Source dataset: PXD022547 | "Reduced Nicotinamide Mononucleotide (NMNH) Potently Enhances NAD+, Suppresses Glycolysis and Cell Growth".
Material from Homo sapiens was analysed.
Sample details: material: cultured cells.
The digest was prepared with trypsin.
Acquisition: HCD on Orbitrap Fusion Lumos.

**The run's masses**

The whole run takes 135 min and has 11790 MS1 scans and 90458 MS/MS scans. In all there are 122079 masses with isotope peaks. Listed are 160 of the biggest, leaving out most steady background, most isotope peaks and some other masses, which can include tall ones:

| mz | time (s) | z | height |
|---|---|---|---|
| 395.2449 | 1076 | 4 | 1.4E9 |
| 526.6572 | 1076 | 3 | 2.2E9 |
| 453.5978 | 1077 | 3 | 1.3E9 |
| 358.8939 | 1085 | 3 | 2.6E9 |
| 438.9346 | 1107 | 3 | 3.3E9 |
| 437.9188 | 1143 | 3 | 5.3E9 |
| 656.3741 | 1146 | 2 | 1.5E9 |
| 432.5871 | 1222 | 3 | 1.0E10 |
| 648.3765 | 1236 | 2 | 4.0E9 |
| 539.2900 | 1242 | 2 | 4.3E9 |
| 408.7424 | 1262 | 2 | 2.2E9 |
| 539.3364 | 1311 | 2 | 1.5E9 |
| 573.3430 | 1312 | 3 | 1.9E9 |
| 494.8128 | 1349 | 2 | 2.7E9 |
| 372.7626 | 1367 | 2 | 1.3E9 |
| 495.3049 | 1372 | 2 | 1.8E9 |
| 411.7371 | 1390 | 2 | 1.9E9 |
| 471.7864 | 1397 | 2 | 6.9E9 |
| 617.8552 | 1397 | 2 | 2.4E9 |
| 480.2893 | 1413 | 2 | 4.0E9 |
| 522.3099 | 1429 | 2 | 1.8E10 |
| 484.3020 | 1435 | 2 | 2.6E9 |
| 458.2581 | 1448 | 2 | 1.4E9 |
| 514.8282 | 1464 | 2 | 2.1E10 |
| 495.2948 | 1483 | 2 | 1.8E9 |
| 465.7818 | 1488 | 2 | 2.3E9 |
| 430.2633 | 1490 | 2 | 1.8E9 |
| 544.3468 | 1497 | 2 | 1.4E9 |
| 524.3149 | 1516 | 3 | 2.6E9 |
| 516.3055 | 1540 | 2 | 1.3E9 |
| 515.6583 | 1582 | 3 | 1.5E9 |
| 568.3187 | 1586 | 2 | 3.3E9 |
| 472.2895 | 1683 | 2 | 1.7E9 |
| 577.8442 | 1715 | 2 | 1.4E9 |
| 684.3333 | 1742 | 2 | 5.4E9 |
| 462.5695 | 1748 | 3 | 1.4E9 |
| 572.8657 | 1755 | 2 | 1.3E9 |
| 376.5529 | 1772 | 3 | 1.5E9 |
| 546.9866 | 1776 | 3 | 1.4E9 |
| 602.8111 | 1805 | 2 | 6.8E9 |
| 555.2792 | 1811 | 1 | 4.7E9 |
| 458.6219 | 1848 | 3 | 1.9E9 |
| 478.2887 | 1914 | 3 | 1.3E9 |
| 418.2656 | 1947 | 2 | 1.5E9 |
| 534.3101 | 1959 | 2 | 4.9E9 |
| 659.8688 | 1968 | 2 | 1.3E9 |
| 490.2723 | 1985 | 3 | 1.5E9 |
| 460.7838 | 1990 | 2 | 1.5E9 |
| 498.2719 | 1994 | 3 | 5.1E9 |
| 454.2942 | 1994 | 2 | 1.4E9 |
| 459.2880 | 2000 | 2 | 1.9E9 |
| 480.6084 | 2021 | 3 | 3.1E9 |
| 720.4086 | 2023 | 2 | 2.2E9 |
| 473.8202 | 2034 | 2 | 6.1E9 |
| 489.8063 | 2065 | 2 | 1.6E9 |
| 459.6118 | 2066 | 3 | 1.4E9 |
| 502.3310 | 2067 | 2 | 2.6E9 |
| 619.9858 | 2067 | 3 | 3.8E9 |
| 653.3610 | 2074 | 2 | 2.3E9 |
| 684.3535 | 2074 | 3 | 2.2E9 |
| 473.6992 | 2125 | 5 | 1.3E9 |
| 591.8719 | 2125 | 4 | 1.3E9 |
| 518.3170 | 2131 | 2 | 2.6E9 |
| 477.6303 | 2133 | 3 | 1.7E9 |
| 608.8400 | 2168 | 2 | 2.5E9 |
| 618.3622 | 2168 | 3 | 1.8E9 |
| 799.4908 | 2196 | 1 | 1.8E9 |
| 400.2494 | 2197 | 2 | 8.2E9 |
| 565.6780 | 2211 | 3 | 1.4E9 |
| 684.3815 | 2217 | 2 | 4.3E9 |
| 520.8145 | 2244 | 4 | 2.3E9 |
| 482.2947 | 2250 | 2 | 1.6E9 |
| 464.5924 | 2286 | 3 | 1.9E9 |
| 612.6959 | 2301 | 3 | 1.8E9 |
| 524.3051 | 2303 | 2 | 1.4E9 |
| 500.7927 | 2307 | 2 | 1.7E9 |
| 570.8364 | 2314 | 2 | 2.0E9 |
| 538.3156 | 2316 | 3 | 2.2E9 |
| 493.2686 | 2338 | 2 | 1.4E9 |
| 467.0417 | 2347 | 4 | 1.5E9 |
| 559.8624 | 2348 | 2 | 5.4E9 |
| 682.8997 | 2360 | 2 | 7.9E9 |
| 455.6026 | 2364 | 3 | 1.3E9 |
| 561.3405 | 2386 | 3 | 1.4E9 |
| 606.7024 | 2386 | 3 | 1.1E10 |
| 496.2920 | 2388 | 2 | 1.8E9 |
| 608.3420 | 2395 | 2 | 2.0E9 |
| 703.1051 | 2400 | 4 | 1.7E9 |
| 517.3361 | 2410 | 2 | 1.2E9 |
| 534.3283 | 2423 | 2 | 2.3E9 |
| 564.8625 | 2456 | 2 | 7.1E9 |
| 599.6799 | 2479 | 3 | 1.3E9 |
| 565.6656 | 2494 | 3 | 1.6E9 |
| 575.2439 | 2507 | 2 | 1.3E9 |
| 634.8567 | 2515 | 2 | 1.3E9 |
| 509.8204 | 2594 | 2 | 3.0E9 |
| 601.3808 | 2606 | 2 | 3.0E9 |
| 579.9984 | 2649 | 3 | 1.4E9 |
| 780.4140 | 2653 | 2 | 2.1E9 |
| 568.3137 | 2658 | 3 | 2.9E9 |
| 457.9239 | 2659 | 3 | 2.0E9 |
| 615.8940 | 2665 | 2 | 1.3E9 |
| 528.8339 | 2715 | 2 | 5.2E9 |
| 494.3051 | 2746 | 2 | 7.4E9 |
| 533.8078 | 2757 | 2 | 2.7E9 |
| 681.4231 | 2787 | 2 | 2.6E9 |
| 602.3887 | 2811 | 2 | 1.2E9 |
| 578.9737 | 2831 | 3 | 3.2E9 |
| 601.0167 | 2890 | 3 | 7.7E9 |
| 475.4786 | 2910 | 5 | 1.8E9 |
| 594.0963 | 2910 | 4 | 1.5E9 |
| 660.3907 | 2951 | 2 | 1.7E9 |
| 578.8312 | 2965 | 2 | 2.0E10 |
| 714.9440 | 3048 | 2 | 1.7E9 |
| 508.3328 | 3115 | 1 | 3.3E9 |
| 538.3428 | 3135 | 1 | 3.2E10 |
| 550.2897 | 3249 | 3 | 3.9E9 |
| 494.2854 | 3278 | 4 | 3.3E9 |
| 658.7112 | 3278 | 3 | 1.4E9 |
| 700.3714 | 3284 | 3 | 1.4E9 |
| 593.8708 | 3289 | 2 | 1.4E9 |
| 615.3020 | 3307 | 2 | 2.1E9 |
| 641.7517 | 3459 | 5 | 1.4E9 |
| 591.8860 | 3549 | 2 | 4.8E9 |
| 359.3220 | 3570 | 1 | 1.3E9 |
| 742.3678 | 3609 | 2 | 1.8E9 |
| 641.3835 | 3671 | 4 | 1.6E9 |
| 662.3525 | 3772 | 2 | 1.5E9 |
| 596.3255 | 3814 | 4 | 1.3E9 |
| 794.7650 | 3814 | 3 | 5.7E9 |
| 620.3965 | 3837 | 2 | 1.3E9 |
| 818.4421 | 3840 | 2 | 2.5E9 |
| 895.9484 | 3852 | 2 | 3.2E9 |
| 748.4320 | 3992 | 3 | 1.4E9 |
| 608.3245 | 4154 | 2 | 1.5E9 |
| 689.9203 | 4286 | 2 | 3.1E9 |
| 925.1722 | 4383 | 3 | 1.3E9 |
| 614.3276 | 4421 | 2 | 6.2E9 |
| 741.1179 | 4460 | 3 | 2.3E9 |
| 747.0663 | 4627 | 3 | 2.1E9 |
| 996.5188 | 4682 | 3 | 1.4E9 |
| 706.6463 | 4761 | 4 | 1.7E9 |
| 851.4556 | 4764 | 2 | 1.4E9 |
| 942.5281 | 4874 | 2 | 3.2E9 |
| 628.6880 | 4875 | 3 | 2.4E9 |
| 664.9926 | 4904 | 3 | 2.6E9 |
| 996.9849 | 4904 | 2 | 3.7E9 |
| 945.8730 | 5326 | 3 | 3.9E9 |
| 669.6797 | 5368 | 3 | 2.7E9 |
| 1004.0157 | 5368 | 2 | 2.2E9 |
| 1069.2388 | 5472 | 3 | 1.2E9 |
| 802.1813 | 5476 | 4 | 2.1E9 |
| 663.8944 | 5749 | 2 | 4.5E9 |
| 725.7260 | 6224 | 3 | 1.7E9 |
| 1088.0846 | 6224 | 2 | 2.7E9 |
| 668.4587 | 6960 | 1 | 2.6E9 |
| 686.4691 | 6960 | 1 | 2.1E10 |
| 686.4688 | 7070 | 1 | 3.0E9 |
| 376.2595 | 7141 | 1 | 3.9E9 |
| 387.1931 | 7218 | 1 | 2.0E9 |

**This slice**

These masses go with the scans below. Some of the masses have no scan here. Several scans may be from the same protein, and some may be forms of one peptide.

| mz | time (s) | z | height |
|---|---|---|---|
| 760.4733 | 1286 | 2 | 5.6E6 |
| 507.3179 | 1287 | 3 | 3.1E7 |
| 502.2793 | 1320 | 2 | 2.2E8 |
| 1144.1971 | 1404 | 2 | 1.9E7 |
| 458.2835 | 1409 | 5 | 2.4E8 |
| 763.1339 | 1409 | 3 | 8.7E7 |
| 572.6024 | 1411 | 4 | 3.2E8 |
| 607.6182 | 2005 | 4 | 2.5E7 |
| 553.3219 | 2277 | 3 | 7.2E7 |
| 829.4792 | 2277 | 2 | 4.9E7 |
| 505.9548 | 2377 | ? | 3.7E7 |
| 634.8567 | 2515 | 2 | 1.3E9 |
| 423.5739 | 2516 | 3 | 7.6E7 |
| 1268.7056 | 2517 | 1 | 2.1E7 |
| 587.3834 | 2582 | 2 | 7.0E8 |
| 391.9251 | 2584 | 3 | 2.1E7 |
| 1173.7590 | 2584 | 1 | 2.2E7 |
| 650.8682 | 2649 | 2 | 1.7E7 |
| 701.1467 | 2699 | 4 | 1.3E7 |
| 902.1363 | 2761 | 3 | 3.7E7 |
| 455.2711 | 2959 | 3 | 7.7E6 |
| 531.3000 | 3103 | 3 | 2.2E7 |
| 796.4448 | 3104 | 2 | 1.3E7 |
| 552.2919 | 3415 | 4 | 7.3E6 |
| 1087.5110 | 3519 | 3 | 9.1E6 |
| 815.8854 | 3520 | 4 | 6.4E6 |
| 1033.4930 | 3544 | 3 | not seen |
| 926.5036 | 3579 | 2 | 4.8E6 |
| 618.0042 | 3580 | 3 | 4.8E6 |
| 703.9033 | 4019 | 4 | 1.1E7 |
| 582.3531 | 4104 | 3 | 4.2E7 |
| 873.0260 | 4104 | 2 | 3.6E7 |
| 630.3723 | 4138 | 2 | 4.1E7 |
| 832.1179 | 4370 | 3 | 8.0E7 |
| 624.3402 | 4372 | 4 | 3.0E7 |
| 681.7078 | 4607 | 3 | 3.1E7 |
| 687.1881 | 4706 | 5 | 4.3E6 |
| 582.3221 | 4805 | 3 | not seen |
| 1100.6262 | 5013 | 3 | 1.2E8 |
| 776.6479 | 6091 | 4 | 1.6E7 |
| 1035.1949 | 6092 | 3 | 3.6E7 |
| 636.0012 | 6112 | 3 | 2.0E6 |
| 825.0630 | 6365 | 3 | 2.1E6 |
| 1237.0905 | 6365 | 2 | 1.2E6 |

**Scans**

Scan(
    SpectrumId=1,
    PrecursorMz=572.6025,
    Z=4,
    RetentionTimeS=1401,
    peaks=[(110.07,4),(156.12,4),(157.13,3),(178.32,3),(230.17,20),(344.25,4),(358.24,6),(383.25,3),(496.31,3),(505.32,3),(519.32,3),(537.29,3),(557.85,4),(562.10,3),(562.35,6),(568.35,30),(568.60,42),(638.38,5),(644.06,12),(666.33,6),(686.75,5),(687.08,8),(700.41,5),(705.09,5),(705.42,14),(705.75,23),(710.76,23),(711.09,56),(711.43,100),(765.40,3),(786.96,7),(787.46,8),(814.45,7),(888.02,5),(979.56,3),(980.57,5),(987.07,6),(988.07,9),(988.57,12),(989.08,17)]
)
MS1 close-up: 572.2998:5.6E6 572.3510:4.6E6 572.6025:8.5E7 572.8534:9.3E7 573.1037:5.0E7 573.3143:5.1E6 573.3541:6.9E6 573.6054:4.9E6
Candidates:
1) [+229.1629]-QK[+229.1629]PQAERK[+229.1629]EEK[+229.1629] [probable]
Source protein: Elongation factor 1-gamma (EEF1G, P26641)
Peaks accounted for:
505.32 y2
496.31 y4^2
383.25 y5^3
786.96 y9^2
644.06 y10^3
358.24 b2^2
568.35 precursor-17^4
230.17 cleaved tag
568.60 precursor-17^4+i
787.46 y9^2+i

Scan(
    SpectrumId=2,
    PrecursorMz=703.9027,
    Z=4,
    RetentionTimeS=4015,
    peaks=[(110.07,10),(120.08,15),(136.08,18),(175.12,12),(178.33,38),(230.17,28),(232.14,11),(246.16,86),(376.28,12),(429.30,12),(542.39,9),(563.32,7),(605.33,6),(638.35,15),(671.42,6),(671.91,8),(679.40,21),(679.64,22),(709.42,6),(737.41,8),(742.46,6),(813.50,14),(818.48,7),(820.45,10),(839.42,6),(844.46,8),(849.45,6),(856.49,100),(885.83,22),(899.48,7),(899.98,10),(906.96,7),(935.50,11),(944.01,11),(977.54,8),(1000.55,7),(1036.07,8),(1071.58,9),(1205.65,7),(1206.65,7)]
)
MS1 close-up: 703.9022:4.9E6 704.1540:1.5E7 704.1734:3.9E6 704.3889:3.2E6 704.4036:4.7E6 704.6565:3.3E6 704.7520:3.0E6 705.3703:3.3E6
Candidates: unidentified

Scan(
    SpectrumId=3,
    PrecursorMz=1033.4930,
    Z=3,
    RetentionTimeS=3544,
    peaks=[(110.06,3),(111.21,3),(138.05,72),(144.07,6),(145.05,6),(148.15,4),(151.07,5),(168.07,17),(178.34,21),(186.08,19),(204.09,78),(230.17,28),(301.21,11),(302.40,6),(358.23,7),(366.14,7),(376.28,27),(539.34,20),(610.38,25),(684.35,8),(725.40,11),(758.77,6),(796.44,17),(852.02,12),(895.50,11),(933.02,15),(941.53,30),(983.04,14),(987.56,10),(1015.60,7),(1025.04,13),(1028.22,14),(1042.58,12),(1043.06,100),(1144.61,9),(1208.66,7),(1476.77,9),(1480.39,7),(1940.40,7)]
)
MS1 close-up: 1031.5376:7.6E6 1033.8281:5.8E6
Candidates:
1) [+229.1629]-AGPN[+1216.4229]GTLFVADAYK[+229.1629] [probable]
Source protein: Adipocyte plasma membrane-associated protein (APMAP, Q9HDC9)
Peaks accounted for:
376.28 y1
539.34 y2
610.38 y3
725.40 y4
796.44 y5
895.50 y6
1042.58 y7
301.21 b1
358.23 b2
987.56 b8
138.05 HexNAc fragment
144.07 HexNAc fragment
168.07 HexNAc-2H2O
186.08 HexNAc-H2O
204.09 HexNAc
366.14 HexHexNAc
941.53 Y0^2
1043.06 Y1^2
1144.61 Y2^2
230.17 cleaved tag

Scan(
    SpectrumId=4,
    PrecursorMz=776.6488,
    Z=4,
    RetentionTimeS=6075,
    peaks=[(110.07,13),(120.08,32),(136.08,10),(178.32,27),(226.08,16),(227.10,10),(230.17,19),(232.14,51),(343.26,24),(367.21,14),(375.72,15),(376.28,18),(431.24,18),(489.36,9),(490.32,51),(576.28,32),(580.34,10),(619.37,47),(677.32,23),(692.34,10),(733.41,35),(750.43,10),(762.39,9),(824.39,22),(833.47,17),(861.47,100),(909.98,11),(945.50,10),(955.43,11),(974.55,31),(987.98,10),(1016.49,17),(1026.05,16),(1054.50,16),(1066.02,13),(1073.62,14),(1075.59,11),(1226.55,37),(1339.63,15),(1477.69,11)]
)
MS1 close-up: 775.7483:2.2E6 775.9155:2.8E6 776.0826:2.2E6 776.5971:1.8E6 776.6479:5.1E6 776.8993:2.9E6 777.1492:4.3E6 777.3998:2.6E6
Candidates:
1) [+229.1629]-LFENQLVGPESIAHIGDVMFTGTADGR [secure]
Source protein: Adipocyte plasma membrane-associated protein (APMAP, Q9HDC9)
Peaks accounted for:
232.14 y2
576.28 y6
677.32 y7
824.39 y8
955.43 y9
1054.50 y10
1226.55 y12
1339.63 y13
343.26 b1
490.32 b2
619.37 b3
733.41 b4
861.47 b5
974.55 b6
1073.62 b7
833.47 a5
227.10 internal PE
110.07 immonium H
120.08 immonium F
230.17 cleaved tag

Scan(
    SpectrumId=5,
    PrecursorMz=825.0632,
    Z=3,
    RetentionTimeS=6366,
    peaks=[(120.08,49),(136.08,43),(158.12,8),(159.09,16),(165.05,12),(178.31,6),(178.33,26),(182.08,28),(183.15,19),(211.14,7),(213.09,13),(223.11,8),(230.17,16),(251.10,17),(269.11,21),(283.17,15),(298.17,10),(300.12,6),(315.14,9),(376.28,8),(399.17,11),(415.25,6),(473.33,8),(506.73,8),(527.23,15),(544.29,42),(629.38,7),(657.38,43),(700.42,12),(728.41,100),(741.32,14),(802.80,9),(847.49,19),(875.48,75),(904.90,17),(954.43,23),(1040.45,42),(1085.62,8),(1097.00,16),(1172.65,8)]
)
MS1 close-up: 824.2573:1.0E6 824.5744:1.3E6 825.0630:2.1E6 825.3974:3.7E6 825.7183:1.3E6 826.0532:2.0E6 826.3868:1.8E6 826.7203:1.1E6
Candidates:
1) [+229.1629]-GQELAFPLSPDWQVDYESY [secure]
Source protein: Elongation factor 1-gamma (EEF1G, P26641)
Peaks accounted for:
182.08 y1
269.11 y2
415.25 b2
544.29 b3
657.38 b4
728.41 b5
875.48 b6
1085.62 b8
1172.65 b9
251.10 y2-18
629.38 a4
700.42 a5
847.49 a6
183.15 internal PL-28
211.14 internal PL
213.09 internal PD
298.17 internal PLS
300.12 internal SPD
315.14 internal WQ
399.17 internal PDW
527.23 internal PDWQ
741.32 internal PDWQVD
120.08 immonium F
136.08 immonium Y
159.09 immonium W
230.17 cleaved tag

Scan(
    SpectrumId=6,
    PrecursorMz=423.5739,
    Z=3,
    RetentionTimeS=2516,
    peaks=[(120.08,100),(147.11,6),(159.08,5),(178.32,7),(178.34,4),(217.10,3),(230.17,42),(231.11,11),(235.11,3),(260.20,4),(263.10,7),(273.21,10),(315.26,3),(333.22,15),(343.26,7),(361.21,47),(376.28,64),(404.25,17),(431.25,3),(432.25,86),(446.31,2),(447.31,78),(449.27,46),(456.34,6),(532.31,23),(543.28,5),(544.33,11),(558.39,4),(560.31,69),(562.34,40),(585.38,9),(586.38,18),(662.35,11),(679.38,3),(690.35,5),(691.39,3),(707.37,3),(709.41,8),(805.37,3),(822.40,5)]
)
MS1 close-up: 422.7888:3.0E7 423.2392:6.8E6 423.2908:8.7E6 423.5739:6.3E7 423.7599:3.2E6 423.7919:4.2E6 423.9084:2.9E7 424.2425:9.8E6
Candidates:
1) [+229.1629]-MAQFDAK[+229.1629] [secure]
Source protein: Elongation factor 1-gamma (EEF1G, P26641)
Peaks accounted for:
376.28 y1
447.31 y2
562.34 y3
709.41 y4
361.21 b1
432.25 b2
560.31 b3
707.37 b4
822.40 b5
544.33 y3-18
543.28 b3-17
690.35 b4-17
805.37 b5-17
333.22 a1
404.25 a2
532.31 a3
679.38 a4
235.11 internal FD-28
263.10 internal FD
120.08 immonium F
230.17 cleaved tag

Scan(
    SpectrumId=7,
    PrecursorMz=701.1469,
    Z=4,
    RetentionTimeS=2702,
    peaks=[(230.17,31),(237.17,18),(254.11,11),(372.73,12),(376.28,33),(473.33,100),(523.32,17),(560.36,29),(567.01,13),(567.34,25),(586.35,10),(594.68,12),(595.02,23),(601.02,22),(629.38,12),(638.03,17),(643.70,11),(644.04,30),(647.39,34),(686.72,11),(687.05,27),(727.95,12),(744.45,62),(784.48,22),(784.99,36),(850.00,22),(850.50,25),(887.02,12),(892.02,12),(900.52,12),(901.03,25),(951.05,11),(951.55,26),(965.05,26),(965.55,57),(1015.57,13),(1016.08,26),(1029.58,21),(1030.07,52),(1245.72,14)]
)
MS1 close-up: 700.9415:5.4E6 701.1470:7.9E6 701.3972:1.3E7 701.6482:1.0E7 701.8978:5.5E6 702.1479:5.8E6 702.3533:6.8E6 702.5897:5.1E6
Candidates:
1) [+229.1629]-SK[+229.1629]SERPPTILMTEEPSSPK[+229.1629] [secure]
Source protein: F-actin-uncapping protein LRRC16A (CARMIL1, Q5VZK9)
Peaks accounted for:
376.28 y1
473.33 y2
237.17 y2^2
560.36 y3
647.39 y4
744.45 y5
372.73 y5^2
727.95 b9^2
784.48 b10^2
523.32 b10^3
850.00 b11^2
567.01 b11^3
900.52 b12^2
965.05 b13^2
643.70 b13^3
1029.58 b14^2
686.72 b14^3
629.38 y4-18
230.17 cleaved tag
567.34 b11^3+i
784.99 b10^2+i
850.50 b11^2+i
901.03 b12^2+i
965.55 b13^2+i

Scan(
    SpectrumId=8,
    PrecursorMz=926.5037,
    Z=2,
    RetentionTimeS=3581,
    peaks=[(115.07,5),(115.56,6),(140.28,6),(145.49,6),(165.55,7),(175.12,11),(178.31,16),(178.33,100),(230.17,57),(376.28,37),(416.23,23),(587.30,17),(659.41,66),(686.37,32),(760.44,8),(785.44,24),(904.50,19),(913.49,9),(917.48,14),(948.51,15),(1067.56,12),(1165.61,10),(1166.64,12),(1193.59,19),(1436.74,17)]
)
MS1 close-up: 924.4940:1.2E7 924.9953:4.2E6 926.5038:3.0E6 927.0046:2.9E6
Candidates:
1) [+229.1629]-ADGGGVVYSGTPWK[+229.1629] [secure]
Source protein: Terminal nucleotidyltransferase 4B (TENT4B, Q8NDF8)
Peaks accounted for:
376.28 y1
659.41 y3
904.50 y6
1067.56 y7
1166.64 y8
416.23 b2
587.30 b5
686.37 b6
785.44 b7
948.51 b8
1193.59 b11
917.48 precursor-18^2
230.17 cleaved tag

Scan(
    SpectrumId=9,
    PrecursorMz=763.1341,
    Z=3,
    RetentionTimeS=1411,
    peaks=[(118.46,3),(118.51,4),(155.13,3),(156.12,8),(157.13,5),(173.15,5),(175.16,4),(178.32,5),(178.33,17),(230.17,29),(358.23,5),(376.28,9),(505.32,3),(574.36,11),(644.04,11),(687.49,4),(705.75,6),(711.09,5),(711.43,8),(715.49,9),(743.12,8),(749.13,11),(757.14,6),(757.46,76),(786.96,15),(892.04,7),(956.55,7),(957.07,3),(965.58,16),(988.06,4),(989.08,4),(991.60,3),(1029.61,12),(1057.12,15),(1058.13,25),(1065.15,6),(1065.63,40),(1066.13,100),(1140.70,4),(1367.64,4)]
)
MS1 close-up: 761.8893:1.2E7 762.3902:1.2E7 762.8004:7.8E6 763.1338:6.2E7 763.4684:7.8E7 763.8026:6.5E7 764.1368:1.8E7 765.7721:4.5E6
Candidates:
1) [+229.1629]-QK[+229.1629]PQAERK[+229.1629]EEK[+229.1629] [secure]
Source protein: Elongation factor 1-gamma (EEF1G, P26641)
Peaks accounted for:
376.28 y1
505.32 y2
991.60 y4
574.36 y5^2
786.96 y9^2
965.58 y10^2
358.23 b1
715.49 b2
892.04 b9^2
956.55 b10^2
957.07 y10-17^2
687.49 a2
757.14 precursor-18^3
757.46 precursor-17^3
230.17 cleaved tag

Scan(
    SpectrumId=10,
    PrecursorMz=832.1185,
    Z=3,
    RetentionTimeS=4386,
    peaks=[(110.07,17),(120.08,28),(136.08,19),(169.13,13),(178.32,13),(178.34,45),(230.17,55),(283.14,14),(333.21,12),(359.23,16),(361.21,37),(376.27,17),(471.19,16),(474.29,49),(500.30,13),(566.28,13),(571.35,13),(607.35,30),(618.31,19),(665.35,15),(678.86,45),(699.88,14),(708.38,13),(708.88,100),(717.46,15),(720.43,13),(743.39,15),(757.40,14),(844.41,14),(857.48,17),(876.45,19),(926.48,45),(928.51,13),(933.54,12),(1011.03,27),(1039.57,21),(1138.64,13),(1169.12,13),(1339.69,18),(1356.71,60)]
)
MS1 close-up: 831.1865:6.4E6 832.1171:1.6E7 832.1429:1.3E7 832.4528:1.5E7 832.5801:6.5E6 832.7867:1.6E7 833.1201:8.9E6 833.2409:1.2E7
Candidates:
1) [+229.1629]-MLPPEELVPYYTDAK[+229.1629]NR [secure]
Source protein: Large ribosomal subunit protein uL15m (MRPL15, Q9P015)
Peaks accounted for:
717.46 y4
359.23 y4^2
1356.71 y9
678.86 y9^2
1011.03 y15^2
361.21 b1
474.29 b2
571.35 b3
926.48 b6
1039.57 b7
1138.64 b8
1339.69 y9-17
333.21 a1
136.08 immonium Y
230.17 cleaved tag

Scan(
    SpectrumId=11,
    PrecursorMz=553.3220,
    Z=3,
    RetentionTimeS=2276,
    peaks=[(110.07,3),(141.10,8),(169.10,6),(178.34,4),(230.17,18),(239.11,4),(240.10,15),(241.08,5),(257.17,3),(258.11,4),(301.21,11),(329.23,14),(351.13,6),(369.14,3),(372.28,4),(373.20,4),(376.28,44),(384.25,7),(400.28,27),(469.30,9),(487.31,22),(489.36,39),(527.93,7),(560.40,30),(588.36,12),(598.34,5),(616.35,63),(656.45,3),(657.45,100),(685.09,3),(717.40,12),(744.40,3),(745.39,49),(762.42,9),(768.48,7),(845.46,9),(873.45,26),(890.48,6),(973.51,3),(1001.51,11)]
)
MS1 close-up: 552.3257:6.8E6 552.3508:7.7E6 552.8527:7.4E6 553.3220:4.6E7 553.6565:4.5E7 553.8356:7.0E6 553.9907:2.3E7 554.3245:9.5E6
Candidates:
1) [+229.1629]-AVSEEQQPALK[+229.1629] [secure]
Source protein: ATP-binding cassette sub-family F member 1 (ABCF1, Q8NE71)
Peaks accounted for:
376.28 y1
489.36 y2
560.40 y3
657.45 y4
329.23 y4^2
301.21 b1
400.28 b2
487.31 b3
616.35 b4
745.39 b5
873.45 b6
1001.51 b7
768.48 y5-17
469.30 b3-18
598.34 b4-18
372.28 a2
588.36 a4
717.40 a5
845.46 a6
973.51 a7
141.10 internal PA-28
169.10 internal PA
240.10 internal EQ-18
258.11 internal EQ
230.17 cleaved tag

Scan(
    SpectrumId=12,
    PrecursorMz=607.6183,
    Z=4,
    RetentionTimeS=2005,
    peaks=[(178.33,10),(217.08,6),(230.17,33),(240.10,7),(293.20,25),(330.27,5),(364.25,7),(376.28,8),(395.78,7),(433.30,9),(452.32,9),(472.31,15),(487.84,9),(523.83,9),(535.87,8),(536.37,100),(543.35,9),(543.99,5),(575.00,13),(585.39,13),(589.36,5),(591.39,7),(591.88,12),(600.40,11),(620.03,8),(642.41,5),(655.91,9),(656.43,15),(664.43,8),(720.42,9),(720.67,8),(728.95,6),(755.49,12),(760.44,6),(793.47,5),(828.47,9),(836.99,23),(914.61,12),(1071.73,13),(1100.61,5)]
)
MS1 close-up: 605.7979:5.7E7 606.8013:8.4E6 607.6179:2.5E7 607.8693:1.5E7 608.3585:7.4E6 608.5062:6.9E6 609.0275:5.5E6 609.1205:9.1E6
Candidates:
1) INK[+229.1629]AVSEEQQPALK[+229.1629]GK[+229.1629] [secure]
Source protein: ATP-binding cassette sub-family F member 1 (ABCF1, Q8NE71)
Peaks accounted for:
376.28 y1
433.30 y2
395.78 y3^2
452.32 y4^2
487.84 y5^2
1071.73 y6
536.37 y6^2
600.40 y7^2
664.43 y8^2
728.95 y9^2
793.47 y10^2
836.99 y11^2
585.39 b3
293.20 b3^2
656.43 b4
755.49 b5
1100.61 b8
591.88 y7-17^2
655.91 y8-17^2
828.47 y11-17^2
217.08 internal SE
472.31 internal NK[+229.1629]
543.35 internal NK[+229.1629]A
642.41 internal NK[+229.1629]AV
230.17 cleaved tag

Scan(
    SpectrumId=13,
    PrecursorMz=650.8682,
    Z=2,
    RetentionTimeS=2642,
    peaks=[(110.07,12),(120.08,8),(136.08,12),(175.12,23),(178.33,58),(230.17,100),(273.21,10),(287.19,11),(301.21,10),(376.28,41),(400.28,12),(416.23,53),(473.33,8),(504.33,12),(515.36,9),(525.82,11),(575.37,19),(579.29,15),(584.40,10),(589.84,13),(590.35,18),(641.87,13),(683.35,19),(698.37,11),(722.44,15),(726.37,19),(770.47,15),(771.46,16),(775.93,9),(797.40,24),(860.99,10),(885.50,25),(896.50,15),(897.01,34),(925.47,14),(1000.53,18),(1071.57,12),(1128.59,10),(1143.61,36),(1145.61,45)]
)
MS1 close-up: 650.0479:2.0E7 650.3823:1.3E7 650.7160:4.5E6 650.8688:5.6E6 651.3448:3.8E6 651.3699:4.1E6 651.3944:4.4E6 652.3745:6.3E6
Candidates:
1) [+229.1629]-ADYFAQK[+229.1629] [secure]
Source protein: Target of rapamycin complex 2 subunit MAPKAP1 (MAPKAP1, Q9BPZ7)
Peaks accounted for:
376.28 y1
504.33 y2
575.37 y3
722.44 y4
885.50 y5
1000.53 y6
301.21 b1
416.23 b2
579.29 b3
726.37 b4
797.40 b5
925.47 b6
273.21 a1
641.87 precursor-18^2
120.08 immonium F
136.08 immonium Y
230.17 cleaved tag

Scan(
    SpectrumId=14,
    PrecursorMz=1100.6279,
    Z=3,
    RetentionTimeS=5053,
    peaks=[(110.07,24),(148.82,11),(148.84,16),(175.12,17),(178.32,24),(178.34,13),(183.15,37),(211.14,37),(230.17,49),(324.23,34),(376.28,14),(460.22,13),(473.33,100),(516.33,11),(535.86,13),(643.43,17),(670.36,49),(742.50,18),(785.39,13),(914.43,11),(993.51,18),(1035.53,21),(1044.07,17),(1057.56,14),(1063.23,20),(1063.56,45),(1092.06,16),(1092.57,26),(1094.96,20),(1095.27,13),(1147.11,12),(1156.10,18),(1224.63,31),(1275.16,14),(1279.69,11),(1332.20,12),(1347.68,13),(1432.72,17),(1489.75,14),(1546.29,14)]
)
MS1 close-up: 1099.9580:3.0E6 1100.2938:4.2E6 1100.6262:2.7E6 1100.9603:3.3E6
Candidates: no reliable match

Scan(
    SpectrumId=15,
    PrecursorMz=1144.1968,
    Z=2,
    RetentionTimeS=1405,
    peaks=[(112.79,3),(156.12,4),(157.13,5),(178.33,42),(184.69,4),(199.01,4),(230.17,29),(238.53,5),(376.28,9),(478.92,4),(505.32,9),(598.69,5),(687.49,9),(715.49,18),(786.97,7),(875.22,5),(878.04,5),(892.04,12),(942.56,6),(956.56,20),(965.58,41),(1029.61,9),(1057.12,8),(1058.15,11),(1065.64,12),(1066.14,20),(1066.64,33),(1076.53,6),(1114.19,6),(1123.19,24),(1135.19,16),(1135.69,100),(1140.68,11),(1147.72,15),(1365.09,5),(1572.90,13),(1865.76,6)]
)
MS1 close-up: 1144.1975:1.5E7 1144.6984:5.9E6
Same neutral mass as scan 9, at another charge and at about the same time. The peaks in common include scan 9's b2, b9^2, b10^2, y1, y2, y9^2 and y10^2.
Candidates:
1) [+229.1629]-QK[+229.1629]PQAERK[+229.1629]EEK[+229.1629] [probable]
Source protein: Elongation factor 1-gamma (EEF1G, P26641)
Peaks accounted for:
376.28 y1
505.32 y2
1147.72 y5
1572.90 y9
786.97 y9^2
965.58 y10^2
715.49 b2
1140.68 b6
892.04 b9^2
956.56 b10^2
687.49 a2
1135.19 precursor-18^2
1135.69 precursor-17^2
230.17 cleaved tag

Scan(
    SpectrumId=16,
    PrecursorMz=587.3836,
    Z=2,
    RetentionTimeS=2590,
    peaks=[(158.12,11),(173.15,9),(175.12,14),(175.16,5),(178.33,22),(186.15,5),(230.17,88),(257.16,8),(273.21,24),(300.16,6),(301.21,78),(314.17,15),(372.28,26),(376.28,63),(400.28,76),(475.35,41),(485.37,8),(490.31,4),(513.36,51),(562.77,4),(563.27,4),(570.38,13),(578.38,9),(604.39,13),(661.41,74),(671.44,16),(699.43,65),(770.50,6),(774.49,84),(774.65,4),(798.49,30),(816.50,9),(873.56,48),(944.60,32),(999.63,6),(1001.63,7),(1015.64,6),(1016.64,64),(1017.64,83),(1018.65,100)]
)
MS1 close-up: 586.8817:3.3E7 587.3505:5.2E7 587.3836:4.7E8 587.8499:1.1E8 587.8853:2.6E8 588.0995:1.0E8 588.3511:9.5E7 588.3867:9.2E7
Candidates:
1) [+229.1629]-AVLGEVK[+229.1629] [secure]
Source protein: Elongation factor 1-gamma (EEF1G, P26641)
Peaks accounted for:
376.28 y1
475.35 y2
604.39 y3
661.41 y4
774.49 y5
873.56 y6
301.21 b1
400.28 b2
513.36 b3
570.38 b4
699.43 b5
798.49 b6
273.21 a1
372.28 a2
485.37 a3
578.38 precursor-18^2
300.16 internal LGE
230.17 cleaved tag

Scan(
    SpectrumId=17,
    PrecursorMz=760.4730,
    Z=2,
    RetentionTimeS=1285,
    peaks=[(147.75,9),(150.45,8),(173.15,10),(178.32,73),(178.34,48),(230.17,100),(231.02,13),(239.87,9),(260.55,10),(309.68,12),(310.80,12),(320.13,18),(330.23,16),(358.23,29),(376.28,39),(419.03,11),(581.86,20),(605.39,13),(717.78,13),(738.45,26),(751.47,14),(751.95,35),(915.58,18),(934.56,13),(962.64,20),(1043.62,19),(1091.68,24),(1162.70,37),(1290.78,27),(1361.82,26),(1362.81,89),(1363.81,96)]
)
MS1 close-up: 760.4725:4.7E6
Candidates:
1) [+229.1629]-QAEK[+229.1629]QTK[+229.1629] [secure]
Source protein: ATP-binding cassette sub-family F member 1 (ABCF1, Q8NE71)
Peaks accounted for:
376.28 y1
605.39 y3
962.64 y4
1091.68 y5
1162.70 y6
581.86 y6^2
358.23 b1
915.58 b4
1043.62 b5
330.23 a1
751.47 precursor-18^2
751.95 precursor-17^2
230.17 cleaved tag

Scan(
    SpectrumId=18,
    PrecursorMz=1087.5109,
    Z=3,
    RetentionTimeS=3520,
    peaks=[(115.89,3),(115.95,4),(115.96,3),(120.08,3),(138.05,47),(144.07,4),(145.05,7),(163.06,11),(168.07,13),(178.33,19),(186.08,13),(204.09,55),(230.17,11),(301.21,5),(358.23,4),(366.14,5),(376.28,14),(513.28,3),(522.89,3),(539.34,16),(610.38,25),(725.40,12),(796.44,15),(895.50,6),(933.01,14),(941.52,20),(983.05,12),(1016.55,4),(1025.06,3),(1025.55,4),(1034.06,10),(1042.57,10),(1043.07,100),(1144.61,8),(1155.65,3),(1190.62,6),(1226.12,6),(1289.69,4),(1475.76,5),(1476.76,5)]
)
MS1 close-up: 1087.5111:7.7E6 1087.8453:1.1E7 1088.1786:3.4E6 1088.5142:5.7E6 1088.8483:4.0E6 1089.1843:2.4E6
Candidates:
1) [+229.1629]-AGPN[+1378.4757]GTLFVADAYK[+229.1629] [probable]
Source protein: Adipocyte plasma membrane-associated protein (APMAP, Q9HDC9)
Peaks accounted for:
376.28 y1
539.34 y2
610.38 y3
725.40 y4
796.44 y5
895.50 y6
1042.57 y7
1155.65 y8
301.21 b1
358.23 b2
1025.55 y7-17
513.28 y7-17^2
138.05 HexNAc fragment
144.07 HexNAc fragment
168.07 HexNAc-2H2O
186.08 HexNAc-H2O
204.09 HexNAc
366.14 HexHexNAc
941.52 Y0^2
1043.07 Y1^2
1144.61 Y2^2
120.08 immonium F
230.17 cleaved tag

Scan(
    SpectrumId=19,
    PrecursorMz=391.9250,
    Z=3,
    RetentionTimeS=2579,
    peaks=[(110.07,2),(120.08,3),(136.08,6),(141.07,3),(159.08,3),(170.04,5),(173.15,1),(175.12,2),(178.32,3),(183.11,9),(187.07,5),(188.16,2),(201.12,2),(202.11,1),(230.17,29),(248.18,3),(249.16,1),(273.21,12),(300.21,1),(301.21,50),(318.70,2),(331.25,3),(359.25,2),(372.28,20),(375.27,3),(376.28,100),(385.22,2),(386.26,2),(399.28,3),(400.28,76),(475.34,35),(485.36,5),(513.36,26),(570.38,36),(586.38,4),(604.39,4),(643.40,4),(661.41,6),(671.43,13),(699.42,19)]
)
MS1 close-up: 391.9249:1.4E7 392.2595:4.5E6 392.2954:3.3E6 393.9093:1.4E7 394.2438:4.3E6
The same neutral mass as scan 16, at another charge and at about the same time. Shared peaks include that scan's b2, b3, b4, b5, y1, y2, y3 and y4.
Candidates:
1) [+229.1629]-AVLGEVK[+229.1629] [secure]
Source protein: Elongation factor 1-gamma (EEF1G, P26641)
Peaks accounted for:
376.28 y1
475.34 y2
604.39 y3
661.41 y4
301.21 b1
400.28 b2
513.36 b3
570.38 b4
699.42 b5
359.25 y1-17
586.38 y3-18
643.40 y4-18
273.21 a1
372.28 a2
485.36 a3
671.43 a5
159.08 internal GE-28
187.07 internal GE
230.17 cleaved tag

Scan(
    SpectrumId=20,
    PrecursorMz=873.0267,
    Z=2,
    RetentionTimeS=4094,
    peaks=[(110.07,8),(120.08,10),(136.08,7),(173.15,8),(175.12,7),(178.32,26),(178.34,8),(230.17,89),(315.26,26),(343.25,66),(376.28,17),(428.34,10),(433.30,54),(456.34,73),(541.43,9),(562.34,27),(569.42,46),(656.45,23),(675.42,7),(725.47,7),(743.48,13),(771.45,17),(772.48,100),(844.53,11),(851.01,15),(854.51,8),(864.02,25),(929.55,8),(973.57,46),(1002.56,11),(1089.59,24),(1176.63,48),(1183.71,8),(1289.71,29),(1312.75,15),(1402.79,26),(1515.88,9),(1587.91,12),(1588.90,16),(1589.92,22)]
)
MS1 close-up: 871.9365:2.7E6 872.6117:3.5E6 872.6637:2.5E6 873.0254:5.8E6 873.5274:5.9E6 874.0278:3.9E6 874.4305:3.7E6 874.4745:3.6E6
Candidates:
1) [+229.1629]-LLLSSETPIEGK[+229.1629] [secure]
Source protein: Adipocyte plasma membrane-associated protein (APMAP, Q9HDC9)
Peaks accounted for:
376.28 y1
433.30 y2
562.34 y3
675.42 y4
772.48 y5
1002.56 y7
1089.59 y8
1176.63 y9
1289.71 y10
1402.79 y11
343.25 b1
456.34 b2
569.42 b3
656.45 b4
743.48 b5
973.57 b7
1183.71 b9
1312.75 b10
725.47 b5-18
854.51 b6-18
315.26 a1
428.34 a2
541.43 a3
864.02 precursor-18^2
230.17 cleaved tag

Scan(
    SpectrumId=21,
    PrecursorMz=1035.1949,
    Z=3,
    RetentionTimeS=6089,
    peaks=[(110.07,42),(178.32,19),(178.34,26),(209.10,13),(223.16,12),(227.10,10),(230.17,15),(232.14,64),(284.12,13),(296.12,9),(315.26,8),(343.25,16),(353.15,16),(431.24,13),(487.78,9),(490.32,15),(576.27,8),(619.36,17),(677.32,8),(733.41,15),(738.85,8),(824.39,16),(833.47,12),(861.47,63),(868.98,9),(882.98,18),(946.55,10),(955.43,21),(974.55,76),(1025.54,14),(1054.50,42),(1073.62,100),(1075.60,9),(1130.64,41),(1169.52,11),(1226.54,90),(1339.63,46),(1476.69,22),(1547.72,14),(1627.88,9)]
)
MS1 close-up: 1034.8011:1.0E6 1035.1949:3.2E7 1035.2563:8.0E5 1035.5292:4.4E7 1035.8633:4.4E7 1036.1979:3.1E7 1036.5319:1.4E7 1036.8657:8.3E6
Same neutral mass as scan 4, in a different charge state and at about the same time. Recurring here: scan 4's y2, y6, y7, y8, y9, y10, y12 and y13.
Candidates:
1) [+229.1629]-LFENQLVGPESIAHIGDVMFTGTADGR [secure]
Source protein: Adipocyte plasma membrane-associated protein (APMAP, Q9HDC9)
Peaks accounted for:
232.14 y2
576.27 y6
677.32 y7
824.39 y8
955.43 y9
1054.50 y10
1169.52 y11
1226.54 y12
1339.63 y13
1476.69 y14
738.85 y14^2
1547.72 y15
343.25 b1
490.32 b2
619.36 b3
733.41 b4
861.47 b5
974.55 b6
1073.62 b7
1130.64 b8
1627.88 b13
882.98 b14^2
1025.54 b17^2
315.26 a1
833.47 a5
946.55 a6
209.10 internal AH
227.10 internal PE
284.12 internal GPE
110.07 immonium H
230.17 cleaved tag

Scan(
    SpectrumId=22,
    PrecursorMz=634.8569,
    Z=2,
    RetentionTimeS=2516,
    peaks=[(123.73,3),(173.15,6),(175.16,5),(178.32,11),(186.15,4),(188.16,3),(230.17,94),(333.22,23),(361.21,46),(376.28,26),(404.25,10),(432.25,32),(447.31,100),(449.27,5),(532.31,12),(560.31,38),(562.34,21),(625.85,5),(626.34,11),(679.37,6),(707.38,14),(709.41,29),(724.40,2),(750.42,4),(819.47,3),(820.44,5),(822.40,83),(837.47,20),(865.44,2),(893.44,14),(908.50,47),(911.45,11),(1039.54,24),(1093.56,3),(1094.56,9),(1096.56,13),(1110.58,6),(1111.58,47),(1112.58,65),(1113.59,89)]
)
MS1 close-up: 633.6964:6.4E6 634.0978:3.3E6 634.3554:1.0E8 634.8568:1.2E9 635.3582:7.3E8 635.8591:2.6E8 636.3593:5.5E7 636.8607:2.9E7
Same neutral mass as scan 6, in a different charge state and at about the same time. Recurring here: scan 6's b2, b3, b4, b5, y1, y2, y3 and y4.
Candidates:
1) [+229.1629]-MAQFDAK[+229.1629] [secure]
Source protein: Elongation factor 1-gamma (EEF1G, P26641)
Peaks accounted for:
376.28 y1
447.31 y2
562.34 y3
709.41 y4
837.47 y5
908.50 y6
361.21 b1
432.25 b2
560.31 b3
707.38 b4
822.40 b5
893.44 b6
820.44 y5-17
333.22 a1
404.25 a2
532.31 a3
865.44 a6
625.85 precursor-18^2
626.34 precursor-17^2
230.17 cleaved tag

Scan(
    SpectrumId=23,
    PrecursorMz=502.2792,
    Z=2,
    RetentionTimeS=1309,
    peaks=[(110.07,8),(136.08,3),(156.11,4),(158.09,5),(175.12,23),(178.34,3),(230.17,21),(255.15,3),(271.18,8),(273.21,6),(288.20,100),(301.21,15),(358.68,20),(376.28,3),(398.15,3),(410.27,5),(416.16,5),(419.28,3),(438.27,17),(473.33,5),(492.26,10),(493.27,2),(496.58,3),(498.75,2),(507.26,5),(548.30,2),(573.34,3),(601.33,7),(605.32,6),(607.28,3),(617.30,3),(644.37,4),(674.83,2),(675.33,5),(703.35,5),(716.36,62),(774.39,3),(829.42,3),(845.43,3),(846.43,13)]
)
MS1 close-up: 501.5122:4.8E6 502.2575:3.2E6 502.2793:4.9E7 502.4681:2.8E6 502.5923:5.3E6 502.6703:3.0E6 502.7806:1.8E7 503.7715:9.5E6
Candidates:
1) [+229.1629]-AGGWDLR [uncertain]
2) [+229.1629]-AGGDWLR [outside chance]
Peaks accounted for, taking the likeliest candidate:
175.12 y1
288.20 y2
703.35 y6
301.21 b1
601.33 b4
716.36 b5
158.09 y1-17
271.18 y2-17
273.21 a1
573.34 a4
416.16 internal GGWD
230.17 cleaved tag

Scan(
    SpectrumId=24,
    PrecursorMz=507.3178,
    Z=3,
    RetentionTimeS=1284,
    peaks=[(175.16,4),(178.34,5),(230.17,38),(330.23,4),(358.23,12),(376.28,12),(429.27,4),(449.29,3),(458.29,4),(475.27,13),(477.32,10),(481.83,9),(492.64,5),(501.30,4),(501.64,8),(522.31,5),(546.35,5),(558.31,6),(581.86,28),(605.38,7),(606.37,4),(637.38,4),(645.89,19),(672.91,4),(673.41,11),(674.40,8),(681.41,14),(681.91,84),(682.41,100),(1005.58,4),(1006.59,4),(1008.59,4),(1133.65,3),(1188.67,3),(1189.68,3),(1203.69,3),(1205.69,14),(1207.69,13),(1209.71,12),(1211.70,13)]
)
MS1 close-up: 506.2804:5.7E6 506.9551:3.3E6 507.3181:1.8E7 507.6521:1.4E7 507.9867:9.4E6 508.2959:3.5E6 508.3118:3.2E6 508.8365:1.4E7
Same neutral mass as scan 17, at another charge and at about the same time. Recurring here: that scan's b1, y1, y3 and y6^2.
Candidates:
1) [+229.1629]-QAEK[+229.1629]QTK[+229.1629] [secure]
Source protein: ATP-binding cassette sub-family F member 1 (ABCF1, Q8NE71)
Peaks accounted for:
376.28 y1
477.32 y2
605.38 y3
481.83 y4^2
546.35 y5^2
581.86 y6^2
358.23 b1
429.27 b2
558.31 b3
458.29 b4^2
522.31 b5^2
330.23 a1
501.64 precursor-17^3
230.17 cleaved tag

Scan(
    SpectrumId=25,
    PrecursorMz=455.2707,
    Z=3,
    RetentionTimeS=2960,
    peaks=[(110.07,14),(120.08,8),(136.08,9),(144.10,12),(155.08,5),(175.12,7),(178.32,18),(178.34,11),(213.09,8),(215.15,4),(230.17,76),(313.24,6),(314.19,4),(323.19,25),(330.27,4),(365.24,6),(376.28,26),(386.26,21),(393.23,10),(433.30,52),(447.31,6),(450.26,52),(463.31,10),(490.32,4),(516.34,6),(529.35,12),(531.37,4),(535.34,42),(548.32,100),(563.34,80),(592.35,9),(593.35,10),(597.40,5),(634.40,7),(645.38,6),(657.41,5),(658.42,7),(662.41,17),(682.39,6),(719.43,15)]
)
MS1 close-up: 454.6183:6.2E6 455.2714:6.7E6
Candidates:
1) [+229.1629]-YGLVGPN[+0.9840]GK[+229.1629] [secure]
Source protein: ATP-binding cassette sub-family F member 1 (ABCF1, Q8NE71)
Peaks accounted for:
376.28 y1
433.30 y2
548.32 y3
645.38 y4
323.19 y4^2
393.23 b1
450.26 b2
563.34 b3
662.41 b4
719.43 b5
365.24 a1
535.34 a3
155.08 internal GP
213.09 internal PN[+0.9840]
136.08 immonium Y
230.17 cleaved tag

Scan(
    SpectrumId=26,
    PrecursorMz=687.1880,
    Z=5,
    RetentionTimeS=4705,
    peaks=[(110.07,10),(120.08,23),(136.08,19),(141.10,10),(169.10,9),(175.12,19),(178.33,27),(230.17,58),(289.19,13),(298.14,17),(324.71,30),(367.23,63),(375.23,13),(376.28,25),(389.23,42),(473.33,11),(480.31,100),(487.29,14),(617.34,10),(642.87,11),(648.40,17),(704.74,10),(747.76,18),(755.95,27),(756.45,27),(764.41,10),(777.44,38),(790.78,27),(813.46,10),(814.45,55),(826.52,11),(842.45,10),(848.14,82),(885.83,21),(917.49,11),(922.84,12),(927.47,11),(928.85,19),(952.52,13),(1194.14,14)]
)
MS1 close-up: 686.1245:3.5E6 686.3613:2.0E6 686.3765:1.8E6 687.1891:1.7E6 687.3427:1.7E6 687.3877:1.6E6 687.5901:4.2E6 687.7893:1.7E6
Candidates:
1) [+229.1629]-HLPAELTAEEK[+229.1629]EDLLK[+229.1629]YFGAQSVR [secure]
Source protein: RNA-binding region-containing protein 3 (RNPC3, Q96LT9)
Peaks accounted for:
175.12 y1
617.34 y6
764.41 y7
927.47 y8
642.87 y9^2
755.95 y11^2
813.46 y12^2
704.74 y14^3
747.76 y15^3
790.78 y16^3
814.45 y17^3
848.14 y18^3
885.83 y19^3
928.85 y20^3
952.52 y21^3
367.23 b1
480.31 b2
289.19 b3^2
648.40 b4
324.71 b4^2
777.44 b5
389.23 b5^2
487.29 b7-18^2
141.10 internal PA-28
169.10 internal PA
298.14 internal PAE
110.07 immonium H
120.08 immonium F
136.08 immonium Y
230.17 cleaved tag
756.45 y11^2+i

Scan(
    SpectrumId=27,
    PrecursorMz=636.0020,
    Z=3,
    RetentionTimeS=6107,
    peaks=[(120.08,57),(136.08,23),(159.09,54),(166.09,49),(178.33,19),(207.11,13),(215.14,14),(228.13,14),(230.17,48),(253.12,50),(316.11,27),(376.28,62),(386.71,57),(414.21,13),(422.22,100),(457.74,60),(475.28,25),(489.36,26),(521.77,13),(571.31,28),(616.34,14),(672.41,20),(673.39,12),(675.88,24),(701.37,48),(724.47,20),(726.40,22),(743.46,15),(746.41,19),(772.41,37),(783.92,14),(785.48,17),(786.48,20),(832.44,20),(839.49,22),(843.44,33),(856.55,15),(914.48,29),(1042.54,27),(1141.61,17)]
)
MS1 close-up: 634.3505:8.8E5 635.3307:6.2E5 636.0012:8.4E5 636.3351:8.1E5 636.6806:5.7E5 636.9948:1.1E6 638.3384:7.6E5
Candidates:
1) [+229.1629]-GSTPEAAAQVVQWVSF [secure]
Source protein: Elongation factor 1-gamma (EEF1G, P26641)
Peaks accounted for:
166.09 y1
253.12 y2
475.28 b3
701.37 b5
772.41 b6
843.44 b7
914.48 b8
1042.54 b9
1141.61 b10
414.21 internal VQW
120.08 immonium F
159.09 immonium W
230.17 cleaved tag

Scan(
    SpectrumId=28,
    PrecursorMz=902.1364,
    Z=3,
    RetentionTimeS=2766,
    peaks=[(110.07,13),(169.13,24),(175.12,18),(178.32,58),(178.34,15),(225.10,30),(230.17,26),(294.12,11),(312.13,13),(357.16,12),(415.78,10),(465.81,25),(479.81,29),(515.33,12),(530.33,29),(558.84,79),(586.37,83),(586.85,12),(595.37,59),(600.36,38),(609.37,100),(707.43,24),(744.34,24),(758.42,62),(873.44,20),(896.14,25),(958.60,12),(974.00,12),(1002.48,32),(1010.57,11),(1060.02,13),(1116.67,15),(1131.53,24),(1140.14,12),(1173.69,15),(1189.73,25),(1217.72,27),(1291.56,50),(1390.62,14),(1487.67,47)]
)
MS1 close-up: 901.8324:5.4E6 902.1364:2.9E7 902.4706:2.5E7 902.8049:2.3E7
Candidates:
1) [+229.1629]-K[+229.1629]GVSQTGTPVC[+57.0215]EEDGDAGLGIR [secure]
Source protein: TP53-binding protein 1 (TP53BP1, Q12888)
Peaks accounted for:
175.12 y1
515.33 y5
586.37 y6
758.42 y8
873.44 y9
1002.48 y10
1131.53 y11
1291.56 y12
1390.62 y13
1487.67 y14
744.34 y14^2
415.78 b4^2
958.60 b5
479.81 b5^2
530.33 b6^2
1116.67 b7
558.84 b7^2
1217.72 b8
609.37 b8^2
707.43 b10^2
974.00 b14^2
1060.02 b16^2
600.36 b8-18^2
1189.73 a8
896.14 precursor-18^3
357.16 internal PVC[+57.0215]
230.17 cleaved tag

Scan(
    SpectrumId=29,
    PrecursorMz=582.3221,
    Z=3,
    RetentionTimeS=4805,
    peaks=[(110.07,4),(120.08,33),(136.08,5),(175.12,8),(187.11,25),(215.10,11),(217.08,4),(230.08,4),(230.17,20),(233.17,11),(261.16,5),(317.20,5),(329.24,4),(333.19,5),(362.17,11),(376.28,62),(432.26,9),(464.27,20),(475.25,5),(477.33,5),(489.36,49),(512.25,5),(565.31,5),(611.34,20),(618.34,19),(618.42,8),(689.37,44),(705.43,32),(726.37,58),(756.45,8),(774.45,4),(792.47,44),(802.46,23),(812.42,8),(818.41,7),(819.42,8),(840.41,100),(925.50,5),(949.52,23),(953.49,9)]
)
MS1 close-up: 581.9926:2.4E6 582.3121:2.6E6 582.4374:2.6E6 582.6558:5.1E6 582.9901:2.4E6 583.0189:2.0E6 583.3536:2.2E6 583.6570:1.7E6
Candidates:
1) [+229.1629]-SFFDNISSELK[+229.1629] [secure]
Source protein: Protein LSM14 homolog B (LSM14B, Q9BX40)
Peaks accounted for:
376.28 y1
489.36 y2
705.43 y4
792.47 y5
317.20 b1
464.27 b2
611.34 b3
726.37 b4
840.41 b5
953.49 b6
774.45 y5-18
812.42 a5
925.50 a6
217.08 internal SE
230.08 internal DN
120.08 immonium F
230.17 cleaved tag

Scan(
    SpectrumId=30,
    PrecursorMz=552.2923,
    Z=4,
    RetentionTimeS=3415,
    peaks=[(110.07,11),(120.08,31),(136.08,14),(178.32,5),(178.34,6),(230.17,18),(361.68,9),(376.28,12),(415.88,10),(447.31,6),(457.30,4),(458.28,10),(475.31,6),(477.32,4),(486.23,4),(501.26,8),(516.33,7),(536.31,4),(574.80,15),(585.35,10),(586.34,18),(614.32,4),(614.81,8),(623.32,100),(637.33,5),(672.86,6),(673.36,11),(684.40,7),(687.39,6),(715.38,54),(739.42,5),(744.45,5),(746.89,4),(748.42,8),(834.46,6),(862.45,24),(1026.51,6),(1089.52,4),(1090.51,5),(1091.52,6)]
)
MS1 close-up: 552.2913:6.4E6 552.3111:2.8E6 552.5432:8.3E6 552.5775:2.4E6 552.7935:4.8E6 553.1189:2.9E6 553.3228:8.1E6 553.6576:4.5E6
Candidates:
1) [+229.1629]-DLQEFVPFGRDHC[+57.0215]K[+229.1629] [secure]
Source protein: Anaphase-promoting complex subunit 1 (ANAPC1, Q9H1A4)
Peaks accounted for:
376.28 y1
536.31 y2
673.36 y3
501.26 y6^2
574.80 y7^2
623.32 y8^2
415.88 y8^3
672.86 y9^2
458.28 b2
586.34 b3
715.38 b4
862.45 b5
614.32 y8-18^2
614.81 y8-17^2
687.39 a4
834.46 a5
110.07 immonium H
120.08 immonium F
230.17 cleaved tag

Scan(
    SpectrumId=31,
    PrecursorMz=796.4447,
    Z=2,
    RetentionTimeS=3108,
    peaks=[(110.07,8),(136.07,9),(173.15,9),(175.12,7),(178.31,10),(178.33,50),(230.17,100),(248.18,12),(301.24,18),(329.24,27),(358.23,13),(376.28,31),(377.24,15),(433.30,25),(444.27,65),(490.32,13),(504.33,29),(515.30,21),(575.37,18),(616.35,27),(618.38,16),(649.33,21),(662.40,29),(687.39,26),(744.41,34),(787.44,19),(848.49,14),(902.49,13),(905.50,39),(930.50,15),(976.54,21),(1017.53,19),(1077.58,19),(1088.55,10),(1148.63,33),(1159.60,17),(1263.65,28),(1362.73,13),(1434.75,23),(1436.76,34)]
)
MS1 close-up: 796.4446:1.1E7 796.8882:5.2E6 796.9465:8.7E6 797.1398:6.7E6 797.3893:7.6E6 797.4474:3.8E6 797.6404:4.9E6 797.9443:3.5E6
Candidates:
1) [+229.1629]-VDATAGWSAAGK[+229.1629] [secure]
Source protein: Cleavage and polyadenylation specificity factor subunit 1 (CPSF1, Q10570)
Peaks accounted for:
376.28 y1
433.30 y2
504.33 y3
575.37 y4
662.40 y5
848.49 y6
905.50 y7
976.54 y8
1077.58 y9
1148.63 y10
1263.65 y11
329.24 b1
444.27 b2
515.30 b3
616.35 b4
687.39 b5
744.41 b6
930.50 b7
1017.53 b8
1088.55 b9
1159.60 b10
301.24 a1
902.49 a7
787.44 precursor-18^2
230.17 cleaved tag

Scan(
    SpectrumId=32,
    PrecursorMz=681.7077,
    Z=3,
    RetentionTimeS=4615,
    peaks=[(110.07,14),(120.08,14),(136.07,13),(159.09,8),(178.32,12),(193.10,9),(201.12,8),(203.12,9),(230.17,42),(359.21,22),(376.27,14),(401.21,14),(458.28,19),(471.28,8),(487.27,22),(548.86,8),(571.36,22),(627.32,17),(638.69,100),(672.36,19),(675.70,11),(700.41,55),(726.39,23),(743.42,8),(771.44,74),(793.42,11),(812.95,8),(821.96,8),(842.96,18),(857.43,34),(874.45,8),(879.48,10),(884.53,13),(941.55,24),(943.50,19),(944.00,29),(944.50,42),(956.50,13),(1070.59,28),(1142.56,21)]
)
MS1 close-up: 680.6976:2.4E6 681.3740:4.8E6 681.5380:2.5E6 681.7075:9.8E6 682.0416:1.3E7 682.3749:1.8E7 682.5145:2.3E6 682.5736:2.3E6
Candidates:
1) [+229.1629]-EVLEALGEVMVSRPRE [secure]
Source protein: ATP-binding cassette sub-family F member 1 (ABCF1, Q8NE71)
Peaks accounted for:
401.21 y3
743.42 y6
874.45 y7
487.27 y8^2
672.36 y12^2
793.42 y14^2
842.96 y15^2
359.21 b1
458.28 b2
571.36 b3
700.41 b4
771.44 b5
884.53 b6
941.55 b7
1070.59 b8
821.96 b13^2
627.32 y5-17
726.39 y6-17
857.43 y7-17
956.50 y8-17
1142.56 y10-17
812.95 b13-18^2
675.70 precursor-18^3
230.17 cleaved tag

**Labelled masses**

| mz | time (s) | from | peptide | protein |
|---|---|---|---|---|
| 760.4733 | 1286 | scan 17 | [+229.1629]-QAEK[+229.1629]QTK[+229.1629] | ABCF1 |
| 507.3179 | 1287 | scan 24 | [+229.1629]-QAEK[+229.1629]QTK[+229.1629] | ABCF1 |
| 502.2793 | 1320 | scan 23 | [+229.1629]-AGGWDLR (uncertain) | - |
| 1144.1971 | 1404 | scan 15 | [+229.1629]-QK[+229.1629]PQAERK[+229.1629]EEK[+229.1629] | EEF1G |
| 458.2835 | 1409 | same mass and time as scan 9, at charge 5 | [+229.1629]-QK[+229.1629]PQAERK[+229.1629]EEK[+229.1629] | EEF1G |
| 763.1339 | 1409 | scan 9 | [+229.1629]-QK[+229.1629]PQAERK[+229.1629]EEK[+229.1629] | EEF1G |
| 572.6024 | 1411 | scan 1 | [+229.1629]-QK[+229.1629]PQAERK[+229.1629]EEK[+229.1629] | EEF1G |
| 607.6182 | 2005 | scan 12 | INK[+229.1629]AVSEEQQPALK[+229.1629]GK[+229.1629] | ABCF1 |
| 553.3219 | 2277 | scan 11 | [+229.1629]-AVSEEQQPALK[+229.1629] | ABCF1 |
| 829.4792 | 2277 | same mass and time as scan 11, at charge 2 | [+229.1629]-AVSEEQQPALK[+229.1629] | ABCF1 |
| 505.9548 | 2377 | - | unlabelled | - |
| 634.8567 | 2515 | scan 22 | [+229.1629]-MAQFDAK[+229.1629] | EEF1G |
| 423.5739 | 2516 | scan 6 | [+229.1629]-MAQFDAK[+229.1629] | EEF1G |
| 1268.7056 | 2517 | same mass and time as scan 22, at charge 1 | [+229.1629]-MAQFDAK[+229.1629] | EEF1G |
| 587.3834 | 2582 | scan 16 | [+229.1629]-AVLGEVK[+229.1629] | EEF1G |
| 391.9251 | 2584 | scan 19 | [+229.1629]-AVLGEVK[+229.1629] | EEF1G |
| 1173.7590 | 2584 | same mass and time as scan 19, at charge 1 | [+229.1629]-AVLGEVK[+229.1629] | EEF1G |
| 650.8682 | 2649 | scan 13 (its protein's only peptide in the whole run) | [+229.1629]-ADYFAQK[+229.1629] | MAPKAP1 (rests on one peptide) |
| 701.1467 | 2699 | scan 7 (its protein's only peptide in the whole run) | [+229.1629]-SK[+229.1629]SERPPTILMTEEPSSPK[+229.1629] | CARMIL1 (rests on one peptide) |
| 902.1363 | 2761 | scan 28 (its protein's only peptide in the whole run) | [+229.1629]-K[+229.1629]GVSQTGTPVC[+57.0215]EEDGDAGLGIR | TP53BP1 (rests on one peptide) |
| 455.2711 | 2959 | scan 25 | [+229.1629]-YGLVGPN[+0.9840]GK[+229.1629] | ABCF1 |
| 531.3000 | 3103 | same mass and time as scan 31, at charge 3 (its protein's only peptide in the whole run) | [+229.1629]-VDATAGWSAAGK[+229.1629] | CPSF1 (rests on one peptide) |
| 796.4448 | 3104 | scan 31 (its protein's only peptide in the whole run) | [+229.1629]-VDATAGWSAAGK[+229.1629] | CPSF1 (rests on one peptide) |
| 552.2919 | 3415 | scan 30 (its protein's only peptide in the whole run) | [+229.1629]-DLQEFVPFGRDHC[+57.0215]K[+229.1629] | ANAPC1 (rests on one peptide) |
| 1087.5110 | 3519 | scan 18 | [+229.1629]-AGPN[+1378.4757]GTLFVADAYK[+229.1629] | APMAP |
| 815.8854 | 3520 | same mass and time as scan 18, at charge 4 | [+229.1629]-AGPN[+1378.4757]GTLFVADAYK[+229.1629] | APMAP |
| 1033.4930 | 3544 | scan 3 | [+229.1629]-AGPN[+1216.4229]GTLFVADAYK[+229.1629] | APMAP |
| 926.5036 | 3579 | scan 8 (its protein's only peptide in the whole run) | [+229.1629]-ADGGGVVYSGTPWK[+229.1629] | TENT4B (rests on one peptide) |
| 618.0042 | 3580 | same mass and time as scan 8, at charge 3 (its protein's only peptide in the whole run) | [+229.1629]-ADGGGVVYSGTPWK[+229.1629] | TENT4B (rests on one peptide) |
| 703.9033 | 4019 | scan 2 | unlabelled | - |
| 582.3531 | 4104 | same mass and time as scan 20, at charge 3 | [+229.1629]-LLLSSETPIEGK[+229.1629] | APMAP |
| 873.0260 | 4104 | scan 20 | [+229.1629]-LLLSSETPIEGK[+229.1629] | APMAP |
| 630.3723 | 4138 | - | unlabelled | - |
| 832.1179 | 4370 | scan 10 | [+229.1629]-MLPPEELVPYYTDAK[+229.1629]NR | MRPL15 |
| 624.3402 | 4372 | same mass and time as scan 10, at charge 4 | [+229.1629]-MLPPEELVPYYTDAK[+229.1629]NR | MRPL15 |
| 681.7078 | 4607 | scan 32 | [+229.1629]-EVLEALGEVMVSRPRE | ABCF1 |
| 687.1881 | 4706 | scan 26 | [+229.1629]-HLPAELTAEEK[+229.1629]EDLLK[+229.1629]YFGAQSVR | RNPC3 |
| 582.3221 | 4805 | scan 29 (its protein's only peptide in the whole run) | [+229.1629]-SFFDNISSELK[+229.1629] | LSM14B (rests on one peptide) |
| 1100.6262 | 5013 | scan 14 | unlabelled | - |
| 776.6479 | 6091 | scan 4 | [+229.1629]-LFENQLVGPESIAHIGDVMFTGTADGR | APMAP |
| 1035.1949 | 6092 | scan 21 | [+229.1629]-LFENQLVGPESIAHIGDVMFTGTADGR | APMAP |
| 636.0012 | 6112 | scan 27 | [+229.1629]-GSTPEAAAQVVQWVSF | EEF1G |
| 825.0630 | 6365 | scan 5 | [+229.1629]-GQELAFPLSPDWQVDYESY | EEF1G |
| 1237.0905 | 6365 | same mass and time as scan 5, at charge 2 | [+229.1629]-GQELAFPLSPDWQVDYESY | EEF1G |

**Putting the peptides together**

- Scans 1, 5, 6, 9, 15, 16, 19, 22 and 27: 5 peptides of Elongation factor 1-gamma (EEF1G, P26641). These scans cover residues 86-101, 202-208, 213-219, 242-252 and 379-397 of its 437 residues.
- Scans 3, 4, 18, 20 and 21: 3 peptides of Adipocyte plasma membrane-associated protein (APMAP, Q9HDC9). These scans cover residues 94-120, 157-170 and 184-195 of its 416 residues.
- Scans 11, 12, 17, 24, 25 and 32: 5 peptides of ATP-binding cassette sub-family F member 1 (ABCF1, Q8NE71). These scans cover residues 161-176, 332-340, 570-576 and 830-845 of its 845 residues.